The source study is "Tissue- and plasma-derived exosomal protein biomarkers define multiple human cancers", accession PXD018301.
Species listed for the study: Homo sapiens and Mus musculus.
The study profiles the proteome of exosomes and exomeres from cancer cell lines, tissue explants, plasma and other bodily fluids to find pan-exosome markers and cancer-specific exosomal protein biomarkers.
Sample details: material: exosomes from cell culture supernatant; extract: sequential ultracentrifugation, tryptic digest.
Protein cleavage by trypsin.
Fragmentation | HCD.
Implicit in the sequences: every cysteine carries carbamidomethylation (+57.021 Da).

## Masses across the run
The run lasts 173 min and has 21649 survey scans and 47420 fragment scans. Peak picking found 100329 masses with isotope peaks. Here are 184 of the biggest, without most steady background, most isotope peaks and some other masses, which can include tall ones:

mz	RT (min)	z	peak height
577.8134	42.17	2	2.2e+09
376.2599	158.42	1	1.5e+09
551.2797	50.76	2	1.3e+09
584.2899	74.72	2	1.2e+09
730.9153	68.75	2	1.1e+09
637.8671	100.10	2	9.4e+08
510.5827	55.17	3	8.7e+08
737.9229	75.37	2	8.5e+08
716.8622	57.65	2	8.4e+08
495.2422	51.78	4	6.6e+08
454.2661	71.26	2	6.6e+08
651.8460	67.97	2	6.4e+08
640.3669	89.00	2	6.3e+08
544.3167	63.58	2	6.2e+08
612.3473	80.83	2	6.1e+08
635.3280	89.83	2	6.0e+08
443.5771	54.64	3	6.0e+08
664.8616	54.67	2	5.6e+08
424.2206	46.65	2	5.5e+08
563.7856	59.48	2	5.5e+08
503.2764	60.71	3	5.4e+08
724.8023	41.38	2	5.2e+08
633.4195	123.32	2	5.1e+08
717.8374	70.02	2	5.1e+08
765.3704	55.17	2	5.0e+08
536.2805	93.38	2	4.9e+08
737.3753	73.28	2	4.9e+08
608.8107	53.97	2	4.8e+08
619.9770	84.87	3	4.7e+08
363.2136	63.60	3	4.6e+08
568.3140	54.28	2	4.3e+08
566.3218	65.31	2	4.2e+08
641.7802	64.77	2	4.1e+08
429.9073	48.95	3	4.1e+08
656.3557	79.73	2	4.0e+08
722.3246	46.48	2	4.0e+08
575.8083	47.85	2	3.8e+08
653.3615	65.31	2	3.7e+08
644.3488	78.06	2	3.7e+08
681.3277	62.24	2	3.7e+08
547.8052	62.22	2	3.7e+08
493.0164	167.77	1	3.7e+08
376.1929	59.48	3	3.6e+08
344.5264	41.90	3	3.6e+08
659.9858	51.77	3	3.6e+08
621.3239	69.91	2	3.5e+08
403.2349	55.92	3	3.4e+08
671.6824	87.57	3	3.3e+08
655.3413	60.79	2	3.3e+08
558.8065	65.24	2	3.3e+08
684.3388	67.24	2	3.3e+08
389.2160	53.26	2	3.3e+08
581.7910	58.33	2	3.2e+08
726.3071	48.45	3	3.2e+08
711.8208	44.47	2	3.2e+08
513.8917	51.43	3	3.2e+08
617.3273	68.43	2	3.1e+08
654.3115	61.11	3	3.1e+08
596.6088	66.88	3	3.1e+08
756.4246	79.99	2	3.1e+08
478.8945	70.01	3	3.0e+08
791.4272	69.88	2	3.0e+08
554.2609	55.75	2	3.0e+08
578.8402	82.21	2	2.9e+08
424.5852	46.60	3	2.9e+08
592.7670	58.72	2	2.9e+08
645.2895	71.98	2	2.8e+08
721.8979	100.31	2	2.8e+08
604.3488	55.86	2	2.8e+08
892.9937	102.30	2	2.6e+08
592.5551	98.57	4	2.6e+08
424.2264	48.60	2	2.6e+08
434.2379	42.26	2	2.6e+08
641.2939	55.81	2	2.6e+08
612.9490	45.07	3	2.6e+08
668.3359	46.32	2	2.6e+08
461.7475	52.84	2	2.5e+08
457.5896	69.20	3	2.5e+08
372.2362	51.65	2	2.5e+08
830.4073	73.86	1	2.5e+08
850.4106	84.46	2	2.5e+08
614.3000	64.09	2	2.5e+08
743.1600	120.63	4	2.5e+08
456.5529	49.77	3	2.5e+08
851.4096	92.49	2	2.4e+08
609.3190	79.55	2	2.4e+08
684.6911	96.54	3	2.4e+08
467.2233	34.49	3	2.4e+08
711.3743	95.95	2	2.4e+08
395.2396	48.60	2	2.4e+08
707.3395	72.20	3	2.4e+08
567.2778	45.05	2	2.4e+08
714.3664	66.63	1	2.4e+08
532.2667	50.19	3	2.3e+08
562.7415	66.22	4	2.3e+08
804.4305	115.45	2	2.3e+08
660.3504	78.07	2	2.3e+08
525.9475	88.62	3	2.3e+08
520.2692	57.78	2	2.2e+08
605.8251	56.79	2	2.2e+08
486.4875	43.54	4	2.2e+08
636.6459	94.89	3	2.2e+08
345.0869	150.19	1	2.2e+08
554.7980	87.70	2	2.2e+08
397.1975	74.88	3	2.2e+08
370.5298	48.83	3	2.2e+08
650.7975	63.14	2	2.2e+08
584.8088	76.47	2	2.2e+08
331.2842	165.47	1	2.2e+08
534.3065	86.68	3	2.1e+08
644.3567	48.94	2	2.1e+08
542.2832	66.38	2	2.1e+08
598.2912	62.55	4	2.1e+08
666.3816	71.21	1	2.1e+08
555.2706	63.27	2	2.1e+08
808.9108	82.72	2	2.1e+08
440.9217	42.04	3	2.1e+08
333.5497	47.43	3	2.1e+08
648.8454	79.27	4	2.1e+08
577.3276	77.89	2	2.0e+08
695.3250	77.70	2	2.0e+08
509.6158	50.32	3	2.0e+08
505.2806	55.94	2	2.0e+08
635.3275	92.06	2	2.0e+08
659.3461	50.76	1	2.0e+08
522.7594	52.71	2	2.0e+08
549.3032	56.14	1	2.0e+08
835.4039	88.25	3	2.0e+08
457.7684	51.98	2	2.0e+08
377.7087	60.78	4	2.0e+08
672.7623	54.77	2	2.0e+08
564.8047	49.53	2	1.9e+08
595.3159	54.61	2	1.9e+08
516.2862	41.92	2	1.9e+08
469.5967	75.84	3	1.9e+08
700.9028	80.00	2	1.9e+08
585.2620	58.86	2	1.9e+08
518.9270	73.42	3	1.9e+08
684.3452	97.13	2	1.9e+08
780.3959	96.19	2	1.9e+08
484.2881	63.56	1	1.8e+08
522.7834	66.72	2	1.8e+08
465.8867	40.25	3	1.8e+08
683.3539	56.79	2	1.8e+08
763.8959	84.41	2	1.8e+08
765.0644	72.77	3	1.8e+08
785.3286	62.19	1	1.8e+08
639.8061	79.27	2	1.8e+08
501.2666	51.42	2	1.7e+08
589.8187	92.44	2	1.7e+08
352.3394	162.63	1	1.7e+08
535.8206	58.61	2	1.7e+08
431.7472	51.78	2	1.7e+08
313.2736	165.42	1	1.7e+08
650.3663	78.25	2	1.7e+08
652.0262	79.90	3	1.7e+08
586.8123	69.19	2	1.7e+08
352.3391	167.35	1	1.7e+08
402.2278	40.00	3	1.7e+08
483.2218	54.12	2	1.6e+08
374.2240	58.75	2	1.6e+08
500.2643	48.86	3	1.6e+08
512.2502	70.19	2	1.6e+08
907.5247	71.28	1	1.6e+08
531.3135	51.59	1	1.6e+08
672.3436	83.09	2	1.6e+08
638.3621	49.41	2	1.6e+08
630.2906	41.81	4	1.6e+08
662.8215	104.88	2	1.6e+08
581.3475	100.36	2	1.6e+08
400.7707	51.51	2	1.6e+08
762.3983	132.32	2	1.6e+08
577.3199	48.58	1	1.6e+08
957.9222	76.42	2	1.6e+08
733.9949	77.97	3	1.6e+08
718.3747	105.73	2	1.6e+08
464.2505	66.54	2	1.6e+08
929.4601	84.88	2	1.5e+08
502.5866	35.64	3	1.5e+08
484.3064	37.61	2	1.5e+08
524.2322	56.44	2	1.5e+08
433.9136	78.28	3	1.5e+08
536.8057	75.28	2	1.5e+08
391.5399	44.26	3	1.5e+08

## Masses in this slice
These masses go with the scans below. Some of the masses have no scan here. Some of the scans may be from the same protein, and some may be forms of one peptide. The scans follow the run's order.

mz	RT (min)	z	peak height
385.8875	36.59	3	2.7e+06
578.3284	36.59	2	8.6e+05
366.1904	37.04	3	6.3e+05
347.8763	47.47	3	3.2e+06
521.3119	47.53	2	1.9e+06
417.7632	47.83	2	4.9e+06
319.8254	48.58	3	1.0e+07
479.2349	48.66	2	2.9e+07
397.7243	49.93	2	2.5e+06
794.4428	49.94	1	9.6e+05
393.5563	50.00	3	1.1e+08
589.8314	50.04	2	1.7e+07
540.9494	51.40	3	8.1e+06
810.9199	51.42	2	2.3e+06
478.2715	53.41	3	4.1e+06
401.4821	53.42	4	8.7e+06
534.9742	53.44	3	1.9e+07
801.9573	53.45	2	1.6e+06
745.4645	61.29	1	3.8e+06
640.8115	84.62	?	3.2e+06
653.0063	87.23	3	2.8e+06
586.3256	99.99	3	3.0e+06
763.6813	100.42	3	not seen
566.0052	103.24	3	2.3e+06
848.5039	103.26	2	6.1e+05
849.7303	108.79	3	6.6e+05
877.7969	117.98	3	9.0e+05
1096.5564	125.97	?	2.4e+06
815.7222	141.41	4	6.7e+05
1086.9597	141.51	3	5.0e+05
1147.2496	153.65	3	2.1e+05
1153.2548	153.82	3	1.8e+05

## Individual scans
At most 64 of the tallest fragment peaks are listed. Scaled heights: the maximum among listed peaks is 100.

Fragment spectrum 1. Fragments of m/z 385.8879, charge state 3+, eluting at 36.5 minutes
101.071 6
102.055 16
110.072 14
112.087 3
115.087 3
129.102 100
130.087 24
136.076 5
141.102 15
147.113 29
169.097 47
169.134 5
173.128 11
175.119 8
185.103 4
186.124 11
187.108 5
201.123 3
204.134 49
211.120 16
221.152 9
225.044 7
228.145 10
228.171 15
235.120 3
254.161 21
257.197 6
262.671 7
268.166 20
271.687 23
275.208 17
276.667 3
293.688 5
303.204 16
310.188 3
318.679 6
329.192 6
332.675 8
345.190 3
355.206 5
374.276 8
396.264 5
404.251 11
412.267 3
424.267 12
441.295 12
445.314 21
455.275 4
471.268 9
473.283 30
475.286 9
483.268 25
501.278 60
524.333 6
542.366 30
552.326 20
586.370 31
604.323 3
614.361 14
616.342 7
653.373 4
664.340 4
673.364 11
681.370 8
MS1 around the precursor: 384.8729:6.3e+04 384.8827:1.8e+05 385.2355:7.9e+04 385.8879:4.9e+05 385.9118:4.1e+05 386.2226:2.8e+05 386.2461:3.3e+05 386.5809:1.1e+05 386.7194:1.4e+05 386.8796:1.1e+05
Hits:
* PRLGQEATVGK - confident, 99%
Peaks accounted for: immonium Q = 101.071, immonium E = 102.055, immonium R-NH3 = 112.087, y1-H2O = 129.102, y1-NH3 = 130.087, y1 = 147.113, b3-H2O++ = 175.119, y2-H2O = 186.124, y2-NH3 = 187.108, y2 = 204.134, b2 = 254.161, b5++ = 276.667, y3 = 303.204, b6-NH3++ = 332.675, y4 = 404.251, b4 = 424.267, RLGQ internal = 455.275, y5 = 475.286, a5 = 524.333, b5 = 552.326, a6 = 653.373, b6-NH3 = 664.340, b6 = 681.370

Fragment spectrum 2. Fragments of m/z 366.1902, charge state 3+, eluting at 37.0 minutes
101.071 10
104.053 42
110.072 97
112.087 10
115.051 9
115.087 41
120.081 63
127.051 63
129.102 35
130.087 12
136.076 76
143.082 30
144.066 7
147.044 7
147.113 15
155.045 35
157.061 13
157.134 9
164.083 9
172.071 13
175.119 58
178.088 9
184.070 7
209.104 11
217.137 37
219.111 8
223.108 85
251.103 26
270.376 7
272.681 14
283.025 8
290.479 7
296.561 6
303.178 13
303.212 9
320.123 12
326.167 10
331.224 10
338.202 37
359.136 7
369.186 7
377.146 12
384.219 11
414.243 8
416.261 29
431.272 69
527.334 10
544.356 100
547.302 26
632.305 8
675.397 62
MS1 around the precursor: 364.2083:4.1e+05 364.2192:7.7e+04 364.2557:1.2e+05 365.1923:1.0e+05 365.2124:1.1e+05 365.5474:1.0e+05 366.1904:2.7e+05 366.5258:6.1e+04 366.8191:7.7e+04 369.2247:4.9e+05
Hits:
* GNSYMIQRK - confident, 99%
Peaks accounted for: immonium Q = 101.071, immonium M = 104.053, immonium R-NH3 = 112.087, y1-H2O = 129.102, y1-NH3 = 130.087, immonium Y = 136.076, y1 = 147.113, b2-NH3 = 155.045, b2 = 172.071, y4++ = 272.681, y2 = 303.212, y5++ = 338.202, y3-NH3 = 414.243, y3 = 431.272, y4-NH3 = 527.334, y4 = 544.356, y5 = 675.397

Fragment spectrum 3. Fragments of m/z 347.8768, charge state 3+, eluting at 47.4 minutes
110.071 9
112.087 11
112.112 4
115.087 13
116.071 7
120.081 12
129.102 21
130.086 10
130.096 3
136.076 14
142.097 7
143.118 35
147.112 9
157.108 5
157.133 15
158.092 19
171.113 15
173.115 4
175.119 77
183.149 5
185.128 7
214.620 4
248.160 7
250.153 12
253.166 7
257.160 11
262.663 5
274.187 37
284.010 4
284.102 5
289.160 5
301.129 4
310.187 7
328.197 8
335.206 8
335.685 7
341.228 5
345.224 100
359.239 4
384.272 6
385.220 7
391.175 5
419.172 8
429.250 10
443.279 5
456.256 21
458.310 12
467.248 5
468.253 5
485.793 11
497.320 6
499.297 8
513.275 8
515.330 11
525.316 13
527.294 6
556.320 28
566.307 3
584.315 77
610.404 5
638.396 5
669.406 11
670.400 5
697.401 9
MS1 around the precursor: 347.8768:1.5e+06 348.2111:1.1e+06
Hits:
* ALRDAGLAVR - tentative, 60%
* AIRDAGLAVR - tentative, 40%
Peaks accounted for (first sequence): immonium R-NH3 = 112.087, GL-CO internal = 143.118, y1-H2O = 157.108, a2 = 157.133, y1-NH3 = 158.092, GL internal = 171.113, y3++ = 173.115, y1 = 175.119, b2 = 185.128, y2-NH3 = 257.160, y2 = 274.187, y3-NH3 = 328.197, b3 = 341.228, y3 = 345.224, LRD internal = 385.220, y8++ = 429.250, b4 = 456.256, y4 = 458.310, y9++ = 485.793, a5 = 499.297, y5 = 515.330, b5 = 527.294, a6 = 556.320, b6-H2O = 566.307, b6 = 584.315, a7 = 669.406, b7 = 697.401

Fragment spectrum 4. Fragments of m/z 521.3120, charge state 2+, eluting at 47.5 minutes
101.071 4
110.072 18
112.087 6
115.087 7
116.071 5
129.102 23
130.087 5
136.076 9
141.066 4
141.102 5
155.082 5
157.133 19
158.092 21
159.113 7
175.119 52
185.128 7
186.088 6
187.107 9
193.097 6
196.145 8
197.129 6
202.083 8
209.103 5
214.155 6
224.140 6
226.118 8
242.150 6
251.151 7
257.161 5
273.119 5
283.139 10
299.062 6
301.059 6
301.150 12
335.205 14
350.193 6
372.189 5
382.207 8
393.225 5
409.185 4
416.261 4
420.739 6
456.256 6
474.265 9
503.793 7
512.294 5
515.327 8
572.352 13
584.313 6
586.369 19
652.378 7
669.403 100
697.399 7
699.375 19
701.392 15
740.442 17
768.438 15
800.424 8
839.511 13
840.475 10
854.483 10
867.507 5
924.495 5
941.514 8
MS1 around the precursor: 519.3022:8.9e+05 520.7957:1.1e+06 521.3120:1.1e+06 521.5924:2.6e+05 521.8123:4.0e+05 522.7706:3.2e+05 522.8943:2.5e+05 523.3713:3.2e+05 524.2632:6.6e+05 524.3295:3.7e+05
Hits:
* ALRDAGLAVR - tentative, 60%
* AIRDAGLAVR - tentative, 40%
Peaks accounted for (first sequence): immonium R-NH3 = 112.087, a2 = 157.133, y1-NH3 = 158.092, y1 = 175.119, b2 = 185.128, AGL internal = 242.150, y2-NH3 = 257.161, y8-NH3++ = 420.739, b4 = 456.256, y5 = 515.327, b6 = 584.313, y6 = 586.369, b7 = 697.399, y7 = 701.392, b8 = 768.438, a9 = 839.511, y8-NH3 = 840.475, b9 = 867.507
Probably mixed in: VSNAPGVQIR, charge 2, m/z 520.80; its peaks: b2 = 187.107, b3 = 301.150, b4 = 372.189, y3 = 416.261, y5 = 572.352, y6 = 669.403, y7 = 740.442, y8 = 854.483, y9 = 941.514

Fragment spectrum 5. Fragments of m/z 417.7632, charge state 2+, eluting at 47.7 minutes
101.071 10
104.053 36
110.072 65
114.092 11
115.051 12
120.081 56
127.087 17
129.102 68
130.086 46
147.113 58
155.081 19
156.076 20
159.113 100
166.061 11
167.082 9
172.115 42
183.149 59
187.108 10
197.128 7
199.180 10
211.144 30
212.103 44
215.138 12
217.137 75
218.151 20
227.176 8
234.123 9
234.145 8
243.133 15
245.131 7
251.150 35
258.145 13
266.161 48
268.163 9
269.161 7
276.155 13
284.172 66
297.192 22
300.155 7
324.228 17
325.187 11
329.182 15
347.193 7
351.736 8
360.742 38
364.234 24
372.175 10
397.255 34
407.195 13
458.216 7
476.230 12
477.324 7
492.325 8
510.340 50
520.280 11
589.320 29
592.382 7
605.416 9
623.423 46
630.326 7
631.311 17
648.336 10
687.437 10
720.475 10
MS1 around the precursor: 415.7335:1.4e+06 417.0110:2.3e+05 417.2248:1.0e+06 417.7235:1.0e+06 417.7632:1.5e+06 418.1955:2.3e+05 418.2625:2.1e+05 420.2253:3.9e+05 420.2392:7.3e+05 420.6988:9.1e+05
Hits:
* NPLLHLK - leaning, 75%
* NPLLLHK - doubtful, 20%
Peaks accounted for (first sequence): immonium H = 110.072, y1-H2O = 129.102, y1-NH3 = 130.086, y1 = 147.113, b2 = 212.103, a3 = 297.192, PLL internal = 324.228, b3 = 325.187, y6++ = 360.742, LLH internal = 364.234, y3 = 397.255, y4-H2O = 492.325, y4 = 510.340, y5 = 623.423, y6 = 720.475

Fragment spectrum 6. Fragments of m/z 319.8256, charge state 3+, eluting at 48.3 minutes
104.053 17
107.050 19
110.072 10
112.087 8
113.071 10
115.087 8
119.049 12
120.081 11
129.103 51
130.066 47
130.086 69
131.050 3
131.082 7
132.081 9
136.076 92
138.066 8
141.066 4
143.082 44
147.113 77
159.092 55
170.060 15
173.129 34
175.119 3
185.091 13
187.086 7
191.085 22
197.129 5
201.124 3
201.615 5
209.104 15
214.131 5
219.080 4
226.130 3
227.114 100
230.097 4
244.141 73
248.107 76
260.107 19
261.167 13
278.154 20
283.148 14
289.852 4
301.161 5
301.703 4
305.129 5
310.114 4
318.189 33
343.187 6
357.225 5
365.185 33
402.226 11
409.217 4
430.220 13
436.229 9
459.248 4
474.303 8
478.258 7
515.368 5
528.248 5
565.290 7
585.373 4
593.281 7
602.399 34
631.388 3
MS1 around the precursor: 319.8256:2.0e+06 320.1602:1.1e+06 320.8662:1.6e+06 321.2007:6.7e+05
Hits:
* SRWYSMK - confident, 98%
Peaks accounted for: immonium M = 104.053, immonium R-NH3 = 112.087, y1-H2O = 129.103, y1-NH3 = 130.086, immonium Y = 136.076, y1 = 147.113, immonium W = 159.092, SM-CO internal = 191.085, SM internal = 219.080, b2-H2O = 226.130, b2-NH3 = 227.114, b2 = 244.141, y2 = 278.154, RW internal = 343.187, y3 = 365.185, a3 = 402.226, b3 = 430.220, y4 = 528.248, a4 = 565.290, b4 = 593.281

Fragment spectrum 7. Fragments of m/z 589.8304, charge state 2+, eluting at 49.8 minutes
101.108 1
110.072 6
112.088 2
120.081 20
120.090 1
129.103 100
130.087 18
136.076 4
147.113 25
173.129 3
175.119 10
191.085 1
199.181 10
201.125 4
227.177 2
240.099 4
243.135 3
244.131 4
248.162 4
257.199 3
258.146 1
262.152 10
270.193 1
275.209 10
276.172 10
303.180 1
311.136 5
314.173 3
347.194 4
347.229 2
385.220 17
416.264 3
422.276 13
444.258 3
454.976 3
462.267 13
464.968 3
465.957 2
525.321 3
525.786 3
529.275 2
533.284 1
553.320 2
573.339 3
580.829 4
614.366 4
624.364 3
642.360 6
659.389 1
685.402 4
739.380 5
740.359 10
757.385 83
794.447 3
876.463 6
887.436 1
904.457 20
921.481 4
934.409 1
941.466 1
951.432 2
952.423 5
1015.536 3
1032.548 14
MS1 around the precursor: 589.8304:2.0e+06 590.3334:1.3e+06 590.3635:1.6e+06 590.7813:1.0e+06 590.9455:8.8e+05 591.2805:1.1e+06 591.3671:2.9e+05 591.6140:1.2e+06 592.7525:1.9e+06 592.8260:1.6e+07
Hits:
* RIDGSLDFKK - confident, 99%
Peaks accounted for: immonium K = 101.108, immonium R-NH3 = 112.088, immonium F = 120.081, y1-H2O = 129.103, y1-NH3 = 130.087, y1 = 147.113, SL-CO internal = 173.129, SL internal = 201.125, y2-H2O = 257.199, GSL internal = 258.146, b2 = 270.193, y2 = 275.209, FK internal = 276.172, b3 = 385.220, y3 = 422.276, b5 = 529.275, prec-H2O++ = 580.829, a6 = 614.366, b6 = 642.360, b7-H2O = 739.380, b7-NH3 = 740.359, b7 = 757.385, y7 = 794.447, a8 = 876.463, b8-NH3 = 887.436, b8 = 904.457, b9 = 1032.548

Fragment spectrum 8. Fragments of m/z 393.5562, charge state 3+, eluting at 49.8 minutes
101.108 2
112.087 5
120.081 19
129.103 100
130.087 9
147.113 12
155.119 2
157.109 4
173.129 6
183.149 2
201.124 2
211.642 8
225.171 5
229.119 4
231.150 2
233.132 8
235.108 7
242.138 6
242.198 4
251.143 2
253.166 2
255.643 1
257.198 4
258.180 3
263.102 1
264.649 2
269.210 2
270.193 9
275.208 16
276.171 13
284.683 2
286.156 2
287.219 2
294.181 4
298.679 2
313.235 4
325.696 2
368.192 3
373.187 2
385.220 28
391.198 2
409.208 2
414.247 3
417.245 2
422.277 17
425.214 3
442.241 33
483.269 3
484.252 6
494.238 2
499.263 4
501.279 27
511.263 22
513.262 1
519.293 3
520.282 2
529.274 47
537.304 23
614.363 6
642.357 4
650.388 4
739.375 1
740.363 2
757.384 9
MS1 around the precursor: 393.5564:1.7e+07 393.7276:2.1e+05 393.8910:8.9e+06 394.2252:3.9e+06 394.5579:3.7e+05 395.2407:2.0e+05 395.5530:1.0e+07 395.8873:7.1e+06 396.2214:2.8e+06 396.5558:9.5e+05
Same neutral mass as scan 7, in a different charge state and at about the same time. Shared peaks include scan 7's b2, b3, b5, b6, b7, y1, y2 and y3.
Hits:
* RIDGSLDFKK - confident, 99%
Peaks accounted for: immonium K = 101.108, immonium R-NH3 = 112.087, immonium F = 120.081, y1-H2O = 129.103, y1-NH3 = 130.087, y1 = 147.113, SL-CO internal = 173.129, SL internal = 201.124, y3++ = 211.642, ID internal = 229.119, DF-CO internal = 235.108, a2 = 242.198, b2-NH3 = 253.166, y2-H2O = 257.198, y2-NH3 = 258.180, DF internal = 263.102, b2 = 270.193, y2 = 275.208, FK internal = 276.171, y5++ = 325.696, b3-NH3 = 368.192, b3 = 385.220, DFK internal = 391.198, a4 = 414.247, y3 = 422.277, b4-NH3 = 425.214, b4 = 442.241, a5 = 501.279, b5-H2O = 511.263, y4-H2O = 519.293, y4-NH3 = 520.282, b5 = 529.274, y4 = 537.304, a6 = 614.363, b6 = 642.357, y5 = 650.388, b7-H2O = 739.375, b7-NH3 = 740.363, b7 = 757.384

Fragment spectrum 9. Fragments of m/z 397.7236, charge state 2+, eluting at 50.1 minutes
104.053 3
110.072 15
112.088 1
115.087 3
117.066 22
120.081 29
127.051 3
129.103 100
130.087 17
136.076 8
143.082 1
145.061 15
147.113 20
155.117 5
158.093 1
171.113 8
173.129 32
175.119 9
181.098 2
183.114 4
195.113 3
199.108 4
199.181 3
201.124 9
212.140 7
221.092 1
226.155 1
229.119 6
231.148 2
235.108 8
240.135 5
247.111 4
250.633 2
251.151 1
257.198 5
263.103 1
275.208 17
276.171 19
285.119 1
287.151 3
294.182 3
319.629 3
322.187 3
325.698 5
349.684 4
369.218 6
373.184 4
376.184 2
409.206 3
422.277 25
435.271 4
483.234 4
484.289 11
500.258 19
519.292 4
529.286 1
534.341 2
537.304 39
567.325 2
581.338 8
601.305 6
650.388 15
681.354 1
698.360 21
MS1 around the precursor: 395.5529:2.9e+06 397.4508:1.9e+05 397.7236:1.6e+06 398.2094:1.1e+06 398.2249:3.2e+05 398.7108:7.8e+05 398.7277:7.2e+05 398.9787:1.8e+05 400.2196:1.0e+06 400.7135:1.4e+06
Relative to scan 7, the neutral mass is about 384.21 Da lighter. The peaks in common include that scan's y1, y2 and y3. Moved by the same mass: that scan's b5 to 145.061 (b2 here).
Hits:
* GSLDFKK - confident, 99%
Peaks accounted for: a2 = 117.066, immonium F = 120.081, b2-H2O = 127.051, y1-H2O = 129.103, y1-NH3 = 130.087, b2 = 145.061, y1 = 147.113, b3-H2O = 240.135, y2-H2O = 257.198, y2 = 275.208, y5++ = 325.698, y6++ = 369.218, LDF internal = 376.184, y3 = 422.277, y4-H2O = 519.292, y4 = 537.304, y5 = 650.388

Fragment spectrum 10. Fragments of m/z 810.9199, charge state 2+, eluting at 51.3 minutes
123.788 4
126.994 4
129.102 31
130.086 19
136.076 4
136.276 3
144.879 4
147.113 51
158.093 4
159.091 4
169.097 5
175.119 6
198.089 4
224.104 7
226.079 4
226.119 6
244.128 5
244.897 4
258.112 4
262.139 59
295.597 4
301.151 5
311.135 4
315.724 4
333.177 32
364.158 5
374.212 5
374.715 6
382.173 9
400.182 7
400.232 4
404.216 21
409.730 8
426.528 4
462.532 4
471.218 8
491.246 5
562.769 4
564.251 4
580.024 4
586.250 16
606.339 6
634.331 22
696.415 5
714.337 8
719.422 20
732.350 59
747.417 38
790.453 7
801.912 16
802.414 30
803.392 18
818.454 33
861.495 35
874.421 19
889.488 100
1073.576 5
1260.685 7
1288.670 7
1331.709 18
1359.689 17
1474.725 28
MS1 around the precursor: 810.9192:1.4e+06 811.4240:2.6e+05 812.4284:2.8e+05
Hits:
* RSGVAYIAAPSGSAADK - confident, 99%
Peaks accounted for: y1-H2O = 129.102, y1-NH3 = 130.086, immonium Y = 136.076, y1 = 147.113, AP internal = 169.097, y2-H2O = 244.128, y2 = 262.139, y3 = 333.177, PSGSA internal = 400.182, b4 = 400.232, y4 = 404.216, b8++ = 409.730, PSGSAA internal = 471.218, y5 = 491.246, a6 = 606.339, b6 = 634.331, y8-H2O = 714.337, a7 = 719.422, y8 = 732.350, b7 = 747.417, a8 = 790.453, prec-H2O++ = 801.912, prec-NH3++ = 802.414, y9 = 803.392, b8 = 818.454, a9 = 861.495, y10 = 874.421, b9 = 889.488, b11 = 1073.576, b14 = 1288.670, a15 = 1331.709, b15 = 1359.689, b16 = 1474.725

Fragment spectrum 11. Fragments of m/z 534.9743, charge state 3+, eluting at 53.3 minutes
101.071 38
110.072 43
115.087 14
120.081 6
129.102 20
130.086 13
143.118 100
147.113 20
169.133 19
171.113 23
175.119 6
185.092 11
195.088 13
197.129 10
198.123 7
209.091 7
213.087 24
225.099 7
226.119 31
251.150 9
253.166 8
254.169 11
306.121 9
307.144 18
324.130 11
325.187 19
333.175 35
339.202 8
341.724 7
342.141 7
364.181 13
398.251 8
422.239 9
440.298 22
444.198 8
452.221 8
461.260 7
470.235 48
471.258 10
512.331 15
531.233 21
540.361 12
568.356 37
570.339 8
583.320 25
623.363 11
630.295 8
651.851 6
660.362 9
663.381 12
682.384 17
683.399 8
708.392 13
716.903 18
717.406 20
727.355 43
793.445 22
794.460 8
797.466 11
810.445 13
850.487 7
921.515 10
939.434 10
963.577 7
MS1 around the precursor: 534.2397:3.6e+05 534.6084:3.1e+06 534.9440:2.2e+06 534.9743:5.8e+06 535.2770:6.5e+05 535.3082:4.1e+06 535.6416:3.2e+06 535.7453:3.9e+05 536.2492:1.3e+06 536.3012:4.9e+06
Hits:
* GLLRQPQQVIHGEK - confident, 99%
Peaks accounted for: immonium Q = 101.071, immonium H = 110.072, y1-H2O = 129.102, y1-NH3 = 130.086, a2 = 143.118, y1 = 147.113, b2 = 171.113, HG internal = 195.088, QP-CO internal = 198.123, QP internal = 226.119, IH internal = 251.150, HGE-H2O internal = 306.121, HGE internal = 324.130, y3 = 333.175, LRQ internal = 398.251, b4 = 440.298, y4-H2O = 452.221, y4 = 470.235, a5 = 540.361, b5 = 568.356, y5 = 583.320, y11-NH3++ = 651.851, y11++ = 660.362, y6 = 682.384, y12-NH3++ = 708.392, y12++ = 716.903, y12++ isotope = 717.406, y7 = 810.445

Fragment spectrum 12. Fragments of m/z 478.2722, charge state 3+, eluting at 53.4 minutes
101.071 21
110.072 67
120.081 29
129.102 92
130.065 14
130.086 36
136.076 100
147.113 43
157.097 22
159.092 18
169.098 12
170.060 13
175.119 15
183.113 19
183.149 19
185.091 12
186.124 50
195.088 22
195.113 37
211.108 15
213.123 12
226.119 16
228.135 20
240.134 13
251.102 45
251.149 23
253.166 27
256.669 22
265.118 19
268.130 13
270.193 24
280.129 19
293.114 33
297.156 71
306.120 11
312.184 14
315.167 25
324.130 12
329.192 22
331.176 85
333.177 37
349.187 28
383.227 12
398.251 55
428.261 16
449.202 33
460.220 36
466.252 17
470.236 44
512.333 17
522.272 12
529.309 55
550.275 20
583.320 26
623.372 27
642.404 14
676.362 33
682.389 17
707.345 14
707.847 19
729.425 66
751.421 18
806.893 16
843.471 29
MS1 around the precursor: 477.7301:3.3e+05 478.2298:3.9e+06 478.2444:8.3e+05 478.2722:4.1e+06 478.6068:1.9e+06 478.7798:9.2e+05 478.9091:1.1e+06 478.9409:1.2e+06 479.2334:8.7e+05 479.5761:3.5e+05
Compared with scan 11, this peptide measures about 170.11 Da lighter. The peaks in common include scan 11's y1, y3, y4, y5 and y6. Moved by the same mass: scan 11's b4 to 270.193 (b2 here), b5 to 398.251 (b3 here).
Hits:
* LRQPQQVIHGEK - confident, 99%
Peaks accounted for: immonium Q = 101.071, immonium H = 110.072, y1-H2O = 129.102, y1-NH3 = 130.086, y1 = 147.113, b2-NH3 = 253.166, b2 = 270.193, HGE-H2O internal = 306.120, b5++ = 312.184, y3-H2O = 315.167, HGE internal = 324.130, y3 = 333.177, b3 = 398.251, y4 = 470.236, y5 = 583.320, y6 = 682.389, b6 = 751.421

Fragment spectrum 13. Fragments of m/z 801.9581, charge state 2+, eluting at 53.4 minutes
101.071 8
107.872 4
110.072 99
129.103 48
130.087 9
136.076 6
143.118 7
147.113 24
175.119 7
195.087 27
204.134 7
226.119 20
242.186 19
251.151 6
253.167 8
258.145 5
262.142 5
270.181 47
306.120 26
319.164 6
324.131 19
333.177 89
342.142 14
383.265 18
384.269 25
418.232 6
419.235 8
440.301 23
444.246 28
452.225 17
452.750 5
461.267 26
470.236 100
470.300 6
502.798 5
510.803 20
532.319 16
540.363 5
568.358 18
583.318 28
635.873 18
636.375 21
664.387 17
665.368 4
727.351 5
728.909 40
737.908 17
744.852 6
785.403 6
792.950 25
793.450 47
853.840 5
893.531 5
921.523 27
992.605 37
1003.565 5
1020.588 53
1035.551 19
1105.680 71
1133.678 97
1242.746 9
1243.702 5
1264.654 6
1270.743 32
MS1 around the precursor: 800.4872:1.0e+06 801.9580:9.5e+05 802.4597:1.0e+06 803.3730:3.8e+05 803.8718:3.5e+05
The same neutral mass as scan 11, at another charge and at about the same time. Recurring here: scan 11's b4, b5, y1, y3, y4 and y5.
Hits:
* GLLRQPQQVIHGEK - confident, 99%
Peaks accounted for: immonium Q = 101.071, immonium H = 110.072, y1-H2O = 129.103, y1-NH3 = 130.087, a2 = 143.118, y1 = 147.113, HG internal = 195.087, QP internal = 226.119, IH internal = 251.151, y2-H2O = 258.145, HGE-H2O internal = 306.120, HGE internal = 324.131, y3 = 333.177, b4 = 440.301, y4-H2O = 452.225, b8-NH3++ = 452.750, b8++ = 461.267, y4 = 470.236, b9++ = 510.803, a5 = 540.363, b5 = 568.358, y5 = 583.318, b11++ = 635.873, b11++ isotope = 636.375, b12++ = 664.387, y6-NH3 = 665.368, b13++ = 728.909, prec-H2O++ = 792.950, prec-NH3++ = 793.450, a8 = 893.531, b8 = 921.523, a9 = 992.605, b9-NH3 = 1003.565, b9 = 1020.588, y9 = 1035.551, a10 = 1105.680, b10 = 1133.678, a11 = 1242.746, b11 = 1270.743

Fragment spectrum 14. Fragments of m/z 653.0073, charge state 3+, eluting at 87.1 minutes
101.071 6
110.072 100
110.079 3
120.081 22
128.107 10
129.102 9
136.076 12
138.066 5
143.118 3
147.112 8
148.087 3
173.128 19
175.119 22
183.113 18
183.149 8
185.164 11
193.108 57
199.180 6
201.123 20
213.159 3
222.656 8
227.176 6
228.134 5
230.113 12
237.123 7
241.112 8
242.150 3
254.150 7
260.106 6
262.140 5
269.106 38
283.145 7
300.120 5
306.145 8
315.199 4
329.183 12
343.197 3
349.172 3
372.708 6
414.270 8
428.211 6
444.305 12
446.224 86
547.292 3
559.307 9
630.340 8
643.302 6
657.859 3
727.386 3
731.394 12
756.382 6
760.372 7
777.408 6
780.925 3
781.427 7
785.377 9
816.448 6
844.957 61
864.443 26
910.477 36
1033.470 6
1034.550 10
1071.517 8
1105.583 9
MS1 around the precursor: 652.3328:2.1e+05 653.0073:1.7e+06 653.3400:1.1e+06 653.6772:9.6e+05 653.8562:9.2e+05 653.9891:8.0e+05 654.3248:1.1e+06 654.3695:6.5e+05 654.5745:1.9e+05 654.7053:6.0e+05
Hits:
* HMGAVFLLSQEAGGDLRR - confident, 99%
Peaks accounted for: immonium Q = 101.071, immonium H = 110.072, immonium F = 120.081, y1 = 175.119, LL-CO internal = 199.180, y3++ = 222.656, LL internal = 227.176, GAV internal = 228.134, a2 = 241.112, MGA internal = 260.106, b2 = 269.106, y7++ = 372.708, y3 = 444.305, b6 = 643.302, y12++ = 657.859, y7-NH3 = 727.386, y13++ = 731.394, b7 = 756.382, y14++ = 780.925, y15++ = 816.448, y16++ = 844.957, y17++ = 910.477, y10-NH3 = 1071.517
Probably mixed in: VTAGISFAIPSDK, charge 2, m/z 653.36; its peaks: y1 = 147.112, b2 = 201.123, y2 = 262.140, b4 = 329.183, y3 = 349.172, y4 = 446.224, y5 = 559.307, y8 = 864.443, y10 = 1034.550, y11 = 1105.583

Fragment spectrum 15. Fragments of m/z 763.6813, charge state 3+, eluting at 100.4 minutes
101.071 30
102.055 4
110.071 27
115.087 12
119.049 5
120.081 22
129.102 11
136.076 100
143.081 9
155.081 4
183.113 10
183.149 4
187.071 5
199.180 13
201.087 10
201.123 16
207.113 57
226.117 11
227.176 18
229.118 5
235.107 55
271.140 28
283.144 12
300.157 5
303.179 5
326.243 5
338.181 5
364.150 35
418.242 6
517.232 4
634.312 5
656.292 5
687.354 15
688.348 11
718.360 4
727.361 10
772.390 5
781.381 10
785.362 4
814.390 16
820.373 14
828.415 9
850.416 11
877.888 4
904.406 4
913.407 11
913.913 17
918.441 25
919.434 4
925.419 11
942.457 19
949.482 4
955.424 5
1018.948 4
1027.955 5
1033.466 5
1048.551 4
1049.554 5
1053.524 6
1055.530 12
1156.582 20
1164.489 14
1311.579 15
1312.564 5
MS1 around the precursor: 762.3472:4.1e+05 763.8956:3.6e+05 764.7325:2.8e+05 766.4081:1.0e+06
Hits:
* YAEVADAGSIFMDHFTDRDK at M+1 - confident, 99%
Peaks accounted for: immonium E = 102.055, immonium H = 110.071, immonium F = 120.081, y1-H2O = 129.102, immonium Y = 136.076, SI-H2O internal = 183.113, AD internal = 187.071, AE internal = 201.087, SI internal = 201.123, a2 = 207.113, EV internal = 229.118, b2 = 235.107, AEV internal = 300.157, b3 = 364.150, y3 = 418.242, y8++ = 517.232, y5 = 634.312, y10++ = 656.292, y6 = 781.381, y14++ = 820.373, y15++ = 877.888, y16-H2O++ = 904.406, y16++ = 913.407, y16++ isotope = 913.913, y7 = 918.441, y18-NH3++ = 1018.948, y8 = 1033.466, y9 = 1164.489, y10 = 1311.579

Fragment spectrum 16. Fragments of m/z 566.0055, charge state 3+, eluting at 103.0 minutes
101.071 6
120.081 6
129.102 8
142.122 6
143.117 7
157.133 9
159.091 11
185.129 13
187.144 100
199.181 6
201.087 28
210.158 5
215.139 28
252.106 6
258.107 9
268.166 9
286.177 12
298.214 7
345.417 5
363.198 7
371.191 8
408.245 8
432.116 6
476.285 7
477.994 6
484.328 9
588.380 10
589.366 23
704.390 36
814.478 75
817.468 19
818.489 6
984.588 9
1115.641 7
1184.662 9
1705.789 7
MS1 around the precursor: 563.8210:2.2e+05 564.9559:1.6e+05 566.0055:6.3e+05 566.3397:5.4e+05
Hits:
* TIAIIAEGIPEALTRK - fairly confident, 90%
Peaks accounted for: y1-H2O = 129.102, IA-CO internal = 157.133, IA internal = 185.129, a2 = 187.144, b2 = 215.139, AEG internal = 258.107, b3-H2O = 268.166, b3 = 286.177, IAI internal = 298.214, IAEG internal = 371.191, y5 = 588.380, y7 = 814.478, y9 = 984.588, y11 = 1184.662
Probably mixed in: EAILDIITSR, charge 2, m/z 565.82; its peaks: b2 = 201.087, y3 = 363.198, y4 = 476.285, y5 = 589.366, y6 = 704.390

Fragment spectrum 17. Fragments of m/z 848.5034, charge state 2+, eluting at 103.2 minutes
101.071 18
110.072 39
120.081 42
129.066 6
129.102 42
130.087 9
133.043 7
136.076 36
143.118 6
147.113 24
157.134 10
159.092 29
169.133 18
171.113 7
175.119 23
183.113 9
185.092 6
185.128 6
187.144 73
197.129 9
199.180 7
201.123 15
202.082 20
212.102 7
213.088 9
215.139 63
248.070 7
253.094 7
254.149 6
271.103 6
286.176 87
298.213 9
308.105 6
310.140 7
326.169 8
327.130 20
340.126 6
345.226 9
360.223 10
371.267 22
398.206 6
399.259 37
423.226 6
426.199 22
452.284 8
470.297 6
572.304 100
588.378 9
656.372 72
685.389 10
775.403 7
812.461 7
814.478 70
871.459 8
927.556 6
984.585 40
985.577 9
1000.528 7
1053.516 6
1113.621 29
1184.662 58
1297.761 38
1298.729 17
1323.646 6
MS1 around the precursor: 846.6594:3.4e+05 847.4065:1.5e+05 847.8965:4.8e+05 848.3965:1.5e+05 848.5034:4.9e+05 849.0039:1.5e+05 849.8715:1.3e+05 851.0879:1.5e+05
Same neutral mass as scan 16, in a different charge state and at about the same time. Recurring here: scan 16's b2, b3, y5, y7, y9 and y11.
Hits:
* TIAIIAEGIPEALTRK - confident, 99%
Peaks accounted for: y1-H2O = 129.102, y1-NH3 = 130.087, GI-CO internal = 143.118, y1 = 147.113, IA-CO internal = 157.134, GI internal = 171.113, IA internal = 185.128, a2 = 187.144, b2-H2O = 197.129, b2 = 215.139, b3 = 286.176, IAI internal = 298.213, a4 = 371.267, b4 = 399.259, y5 = 588.378, y7 = 814.478, y8 = 927.556, y9 = 984.585, y10 = 1113.621, y11 = 1184.662, y12 = 1297.761

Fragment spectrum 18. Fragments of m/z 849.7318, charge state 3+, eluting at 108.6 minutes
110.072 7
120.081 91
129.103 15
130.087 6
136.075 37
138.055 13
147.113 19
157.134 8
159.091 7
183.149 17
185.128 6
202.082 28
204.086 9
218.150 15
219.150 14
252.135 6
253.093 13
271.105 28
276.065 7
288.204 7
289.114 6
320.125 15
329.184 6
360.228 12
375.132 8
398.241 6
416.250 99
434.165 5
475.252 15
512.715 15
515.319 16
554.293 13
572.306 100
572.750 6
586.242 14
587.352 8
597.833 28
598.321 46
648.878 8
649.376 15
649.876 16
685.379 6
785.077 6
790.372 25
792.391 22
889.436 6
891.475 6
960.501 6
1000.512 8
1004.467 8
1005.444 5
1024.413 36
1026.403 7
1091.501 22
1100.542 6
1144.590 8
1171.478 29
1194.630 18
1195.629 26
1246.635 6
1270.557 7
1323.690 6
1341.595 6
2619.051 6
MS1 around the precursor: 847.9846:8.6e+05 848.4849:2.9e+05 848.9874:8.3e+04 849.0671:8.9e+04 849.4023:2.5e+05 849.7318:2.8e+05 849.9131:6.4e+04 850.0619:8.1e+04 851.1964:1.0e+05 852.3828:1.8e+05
Hits:
* GADRMSSFGDFVALSDVCDVPTAK at M+2 - confident, 99%
Peaks accounted for: immonium F = 120.081, y1-H2O = 129.103, y1-NH3 = 130.087, y1 = 147.113, y2 = 218.150, FGD internal = 320.125, DVC internal = 375.132, y4-H2O = 398.241, y4 = 416.250, b10++ = 512.715, y5 = 515.319, b11++ = 586.242, y7 = 790.372, y8 = 889.436, y9 = 1004.467, b10 = 1024.413, y10 = 1091.501, b11 = 1171.478, b12 = 1270.557, b13 = 1341.595

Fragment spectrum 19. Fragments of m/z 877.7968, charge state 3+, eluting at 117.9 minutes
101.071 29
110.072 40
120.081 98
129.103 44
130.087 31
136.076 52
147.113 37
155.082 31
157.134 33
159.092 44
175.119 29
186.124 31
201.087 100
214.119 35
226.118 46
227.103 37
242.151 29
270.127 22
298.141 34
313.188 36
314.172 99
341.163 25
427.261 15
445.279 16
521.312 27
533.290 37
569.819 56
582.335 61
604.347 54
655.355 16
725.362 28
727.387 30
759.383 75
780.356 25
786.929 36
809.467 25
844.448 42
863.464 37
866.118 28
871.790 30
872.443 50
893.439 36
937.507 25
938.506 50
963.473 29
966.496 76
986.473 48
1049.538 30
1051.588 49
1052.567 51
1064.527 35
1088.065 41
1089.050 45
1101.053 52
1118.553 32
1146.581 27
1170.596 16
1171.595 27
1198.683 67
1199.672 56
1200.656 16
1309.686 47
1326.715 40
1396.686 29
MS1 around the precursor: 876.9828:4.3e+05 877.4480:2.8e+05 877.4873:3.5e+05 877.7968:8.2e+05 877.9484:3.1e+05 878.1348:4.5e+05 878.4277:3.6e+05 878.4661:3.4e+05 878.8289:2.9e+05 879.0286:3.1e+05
Hits:
* ALRDAGLAVRDVSELTGFPEMLGGR at M+1 - tentative, 55%
* AIRDAGLAVRDVSELTGFPEMLGGR at M+1 - doubtful, 35%
Peaks accounted for (first sequence): immonium F = 120.081, a2 = 157.134, y1 = 175.119, AGL internal = 242.151, AGLA internal = 313.188, y5 = 533.290, b11++ = 569.819, b14++ = 727.387, y7 = 759.383, prec-NH3+++ = 871.790, y9 = 963.473, b20++ = 1049.538, y20++ = 1052.567, y10 = 1064.527, y21++ = 1088.065, b22++ = 1171.595

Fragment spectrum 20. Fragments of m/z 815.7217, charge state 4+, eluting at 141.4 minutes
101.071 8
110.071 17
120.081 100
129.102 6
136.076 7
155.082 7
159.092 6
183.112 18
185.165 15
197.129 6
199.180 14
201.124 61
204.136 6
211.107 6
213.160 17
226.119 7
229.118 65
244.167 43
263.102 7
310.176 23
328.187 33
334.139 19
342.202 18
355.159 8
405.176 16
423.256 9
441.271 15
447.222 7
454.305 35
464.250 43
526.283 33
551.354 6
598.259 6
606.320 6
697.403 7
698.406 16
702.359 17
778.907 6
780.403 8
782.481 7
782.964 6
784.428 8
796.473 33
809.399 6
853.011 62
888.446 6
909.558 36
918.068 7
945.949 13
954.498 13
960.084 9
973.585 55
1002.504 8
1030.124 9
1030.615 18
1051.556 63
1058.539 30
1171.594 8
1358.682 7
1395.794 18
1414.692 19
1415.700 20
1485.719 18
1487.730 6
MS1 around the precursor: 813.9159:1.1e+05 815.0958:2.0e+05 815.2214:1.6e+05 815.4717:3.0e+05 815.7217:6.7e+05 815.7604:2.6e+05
Hits:
* LRLLYTLAVNSHPILLQIFPGAEGWPLPK at M+3 - fairly confident, 90%
Peaks accounted for: immonium Q = 101.071, immonium H = 110.071, immonium F = 120.081, y1-H2O = 129.102, immonium Y = 136.076, PG internal = 155.082, immonium W = 159.092, PGA internal = 226.119, y2 = 244.167, y4 = 454.305, y10++ = 526.283, PGAEGW internal = 598.259, y6 = 697.403, y6 isotope = 698.406, b14++ = 796.473, b15++ = 853.011, b16++ = 909.558, y9 = 954.498, b17++ = 973.585, b18++ = 1030.124, y10 = 1051.556

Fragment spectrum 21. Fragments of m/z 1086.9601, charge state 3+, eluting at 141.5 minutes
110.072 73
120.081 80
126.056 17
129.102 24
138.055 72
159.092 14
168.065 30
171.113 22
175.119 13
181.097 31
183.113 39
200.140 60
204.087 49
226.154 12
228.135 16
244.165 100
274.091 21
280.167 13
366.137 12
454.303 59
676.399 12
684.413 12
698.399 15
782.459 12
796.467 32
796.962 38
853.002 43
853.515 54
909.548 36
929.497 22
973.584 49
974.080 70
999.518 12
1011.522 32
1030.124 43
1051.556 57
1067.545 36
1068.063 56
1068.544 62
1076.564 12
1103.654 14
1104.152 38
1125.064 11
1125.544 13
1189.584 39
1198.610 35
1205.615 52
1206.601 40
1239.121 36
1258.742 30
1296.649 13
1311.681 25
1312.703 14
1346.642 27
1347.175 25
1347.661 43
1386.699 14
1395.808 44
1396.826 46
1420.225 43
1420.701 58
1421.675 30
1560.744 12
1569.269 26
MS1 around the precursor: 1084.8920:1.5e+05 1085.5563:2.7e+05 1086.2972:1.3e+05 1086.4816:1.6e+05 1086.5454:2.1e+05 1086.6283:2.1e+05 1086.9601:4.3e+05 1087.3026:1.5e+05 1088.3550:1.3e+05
Hits:
* LRLLYTLAVNSHPILLQIFPGAEGWPLPK at M+2 - fairly confident, 90%
Peaks accounted for: immonium H = 110.072, immonium F = 120.081, y1-H2O = 129.102, immonium W = 159.092, y2-H2O = 226.154, y2 = 244.165, y4 = 454.303, b14++ = 796.467, b14++ isotope = 796.962, b15++ = 853.002, b16++ = 909.548, b17++ = 973.584, b17++ isotope = 974.080, b18++ = 1030.124, y10 = 1051.556, b19++ = 1103.654, b19++ isotope = 1104.152, y11 = 1198.610

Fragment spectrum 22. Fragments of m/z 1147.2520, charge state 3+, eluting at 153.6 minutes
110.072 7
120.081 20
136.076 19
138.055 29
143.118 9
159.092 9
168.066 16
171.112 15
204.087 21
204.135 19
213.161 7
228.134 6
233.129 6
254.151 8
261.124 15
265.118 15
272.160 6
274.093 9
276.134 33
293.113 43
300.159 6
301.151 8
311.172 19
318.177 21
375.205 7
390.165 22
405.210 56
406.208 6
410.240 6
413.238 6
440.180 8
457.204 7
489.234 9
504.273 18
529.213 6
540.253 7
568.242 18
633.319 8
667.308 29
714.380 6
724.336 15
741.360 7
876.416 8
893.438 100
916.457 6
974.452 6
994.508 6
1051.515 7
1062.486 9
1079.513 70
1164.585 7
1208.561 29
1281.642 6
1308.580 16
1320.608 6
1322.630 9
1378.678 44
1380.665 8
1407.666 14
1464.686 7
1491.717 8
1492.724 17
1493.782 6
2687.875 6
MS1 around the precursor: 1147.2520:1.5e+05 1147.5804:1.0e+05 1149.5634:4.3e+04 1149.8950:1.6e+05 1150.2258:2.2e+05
Hits:
* YEFQVGPMGEGLVGLGTLVLGLEWPYEVSNGK at M+1 - confident, 99%
Peaks accounted for: immonium F = 120.081, immonium Y = 136.076, GL-CO internal = 143.118, immonium W = 159.092, GL internal = 171.112, y2 = 204.135, LV internal = 213.161, QV internal = 228.134, PY-CO internal = 233.129, VGP internal = 254.151, PY internal = 261.124, a2 = 265.118, LGT internal = 272.160, FQ internal = 276.134, b2 = 293.113, y3-NH3 = 301.151, y3 = 318.177, FQV internal = 375.205, PYE internal = 390.165, y4 = 405.210, LGLE internal = 413.238, b3 = 440.180, PYEV internal = 489.234, y5 = 504.273, b4 = 568.242, y6 = 633.319, b5 = 667.308, b6 = 724.336, y8-NH3 = 876.416, y8 = 893.438, y9-NH3 = 1062.486, y9 = 1079.513, y10 = 1208.561, b12 = 1308.580, y12 = 1378.678, b13 = 1407.666, b14 = 1464.686

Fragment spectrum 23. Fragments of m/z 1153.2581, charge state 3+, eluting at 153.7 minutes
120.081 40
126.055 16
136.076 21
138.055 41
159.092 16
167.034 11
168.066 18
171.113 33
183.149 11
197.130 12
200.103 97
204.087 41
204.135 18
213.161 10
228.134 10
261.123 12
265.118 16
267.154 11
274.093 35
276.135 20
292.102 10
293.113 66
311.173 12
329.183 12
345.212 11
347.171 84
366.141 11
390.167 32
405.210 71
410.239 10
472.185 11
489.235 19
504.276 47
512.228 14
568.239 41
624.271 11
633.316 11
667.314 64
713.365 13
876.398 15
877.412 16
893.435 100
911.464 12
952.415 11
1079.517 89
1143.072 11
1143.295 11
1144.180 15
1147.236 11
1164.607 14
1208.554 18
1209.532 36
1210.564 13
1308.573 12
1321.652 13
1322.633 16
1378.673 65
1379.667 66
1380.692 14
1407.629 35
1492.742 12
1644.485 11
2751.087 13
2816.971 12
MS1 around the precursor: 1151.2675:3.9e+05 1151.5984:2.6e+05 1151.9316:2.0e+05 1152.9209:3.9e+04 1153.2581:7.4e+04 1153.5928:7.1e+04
Hits:
* YEFQVGPM(+15.99)GEGLVGLGTLVLGLEWPYEVSNGK at M+3 - fairly confident, 85%
Peaks accounted for: immonium F = 120.081, immonium Y = 136.076, immonium W = 159.092, GL internal = 171.113, y2 = 204.135, LV internal = 213.161, QV internal = 228.134, PY internal = 261.123, a2 = 265.118, FQ internal = 276.135, b2 = 293.113, GLGT internal = 329.183, PYE internal = 390.167, y4 = 405.210, PYEV internal = 489.235, y5 = 504.276, b4 = 568.239, y6 = 633.316, b5 = 667.314, y8-NH3 = 876.398, y8 = 893.435, y9 = 1079.517, y10 = 1208.554, y11 = 1321.652, y12 = 1378.673, y12 isotope = 1379.667

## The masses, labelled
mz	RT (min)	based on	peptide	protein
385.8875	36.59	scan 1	PRLGQEATVGK	ACLY
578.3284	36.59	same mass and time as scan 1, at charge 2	PRLGQEATVGK	ACLY
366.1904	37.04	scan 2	GNSYMIQRK	ITGA3
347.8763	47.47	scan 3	ALRDAGLAVR (I or L uncertain)	ATIC
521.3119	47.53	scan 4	ALRDAGLAVR (I or L uncertain)	ATIC
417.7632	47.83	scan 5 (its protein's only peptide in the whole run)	NPLLHLK (uncertain)	REV1, if the peptide is right (rests on one peptide)
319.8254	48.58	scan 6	SRWYSMK	Fgg
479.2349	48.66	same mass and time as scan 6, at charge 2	SRWYSMK	Fgg
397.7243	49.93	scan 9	GSLDFKK	Fgg
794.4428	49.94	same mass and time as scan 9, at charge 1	GSLDFKK	Fgg
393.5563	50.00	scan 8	RIDGSLDFKK	Fgg
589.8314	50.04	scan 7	RIDGSLDFKK	Fgg
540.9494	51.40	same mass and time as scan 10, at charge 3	RSGVAYIAAPSGSAADK	ATIC
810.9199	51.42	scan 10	RSGVAYIAAPSGSAADK	ATIC
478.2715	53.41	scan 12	LRQPQQVIHGEK	ITGA3
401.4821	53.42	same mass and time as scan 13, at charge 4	GLLRQPQQVIHGEK	ITGA3
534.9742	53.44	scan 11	GLLRQPQQVIHGEK	ITGA3
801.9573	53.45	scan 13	GLLRQPQQVIHGEK	ITGA3
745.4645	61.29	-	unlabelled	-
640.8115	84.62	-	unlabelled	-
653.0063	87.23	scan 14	HMGAVFLLSQEAGGDLRR	ITGA3
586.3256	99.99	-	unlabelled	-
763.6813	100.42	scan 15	YAEVADAGSIFMDHFTDRDK at M+1	DIPK2B
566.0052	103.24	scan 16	TIAIIAEGIPEALTRK	ACLY
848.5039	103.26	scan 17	TIAIIAEGIPEALTRK	ACLY
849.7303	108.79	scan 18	GADRMSSFGDFVALSDVCDVPTAK at M+2	ATIC
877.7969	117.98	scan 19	ALRDAGLAVRDVSELTGFPEMLGGR at M+1 (I or L uncertain)	ATIC
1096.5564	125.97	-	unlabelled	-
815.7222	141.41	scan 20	LRLLYTLAVNSHPILLQIFPGAEGWPLPK at M+3	DIPK2B
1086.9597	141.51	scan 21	LRLLYTLAVNSHPILLQIFPGAEGWPLPK at M+2	DIPK2B
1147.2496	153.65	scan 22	YEFQVGPMGEGLVGLGTLVLGLEWPYEVSNGK at M+1	ITGA3
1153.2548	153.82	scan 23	YEFQVGPM(+15.99)GEGLVGLGTLVLGLEWPYEVSNGK at M+3	ITGA3

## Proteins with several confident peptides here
- Scans 1, 16 and 17: 2 peptides of ATP-citrate synthase (ACLY, P53396). These scans cover residues 87-97 and 593-608 of its 1101 residues.
- Scans 2, 11, 12, 13, 14, 22 and 23: 5 peptides of Integrin alpha-3 (ITGA3, P26006). These scans cover residues 222-230, 277-294, 408-421 and 797-828 of its 1051 residues.
- Scans 3, 4, 10, 18 and 19: 4 peptides of Bifunctional purine biosynthesis protein ATIC (ATIC, P31939). These scans cover residues 40-64, 308-331 and 553-569 of its 592 residues.
- Scans 6, 7, 8 and 9: 3 peptides of Fibrinogen gamma chain (Fgg, Q8VCM7, Mus musculus). These scans cover residues 222-231 and 399-405 of its 436 residues.
- Scans 15, 20 and 21: 2 peptides of Divergent protein kinase domain 2B (DIPK2B, Q9H7Y0). These scans cover residues 188-236 of its 433 residues.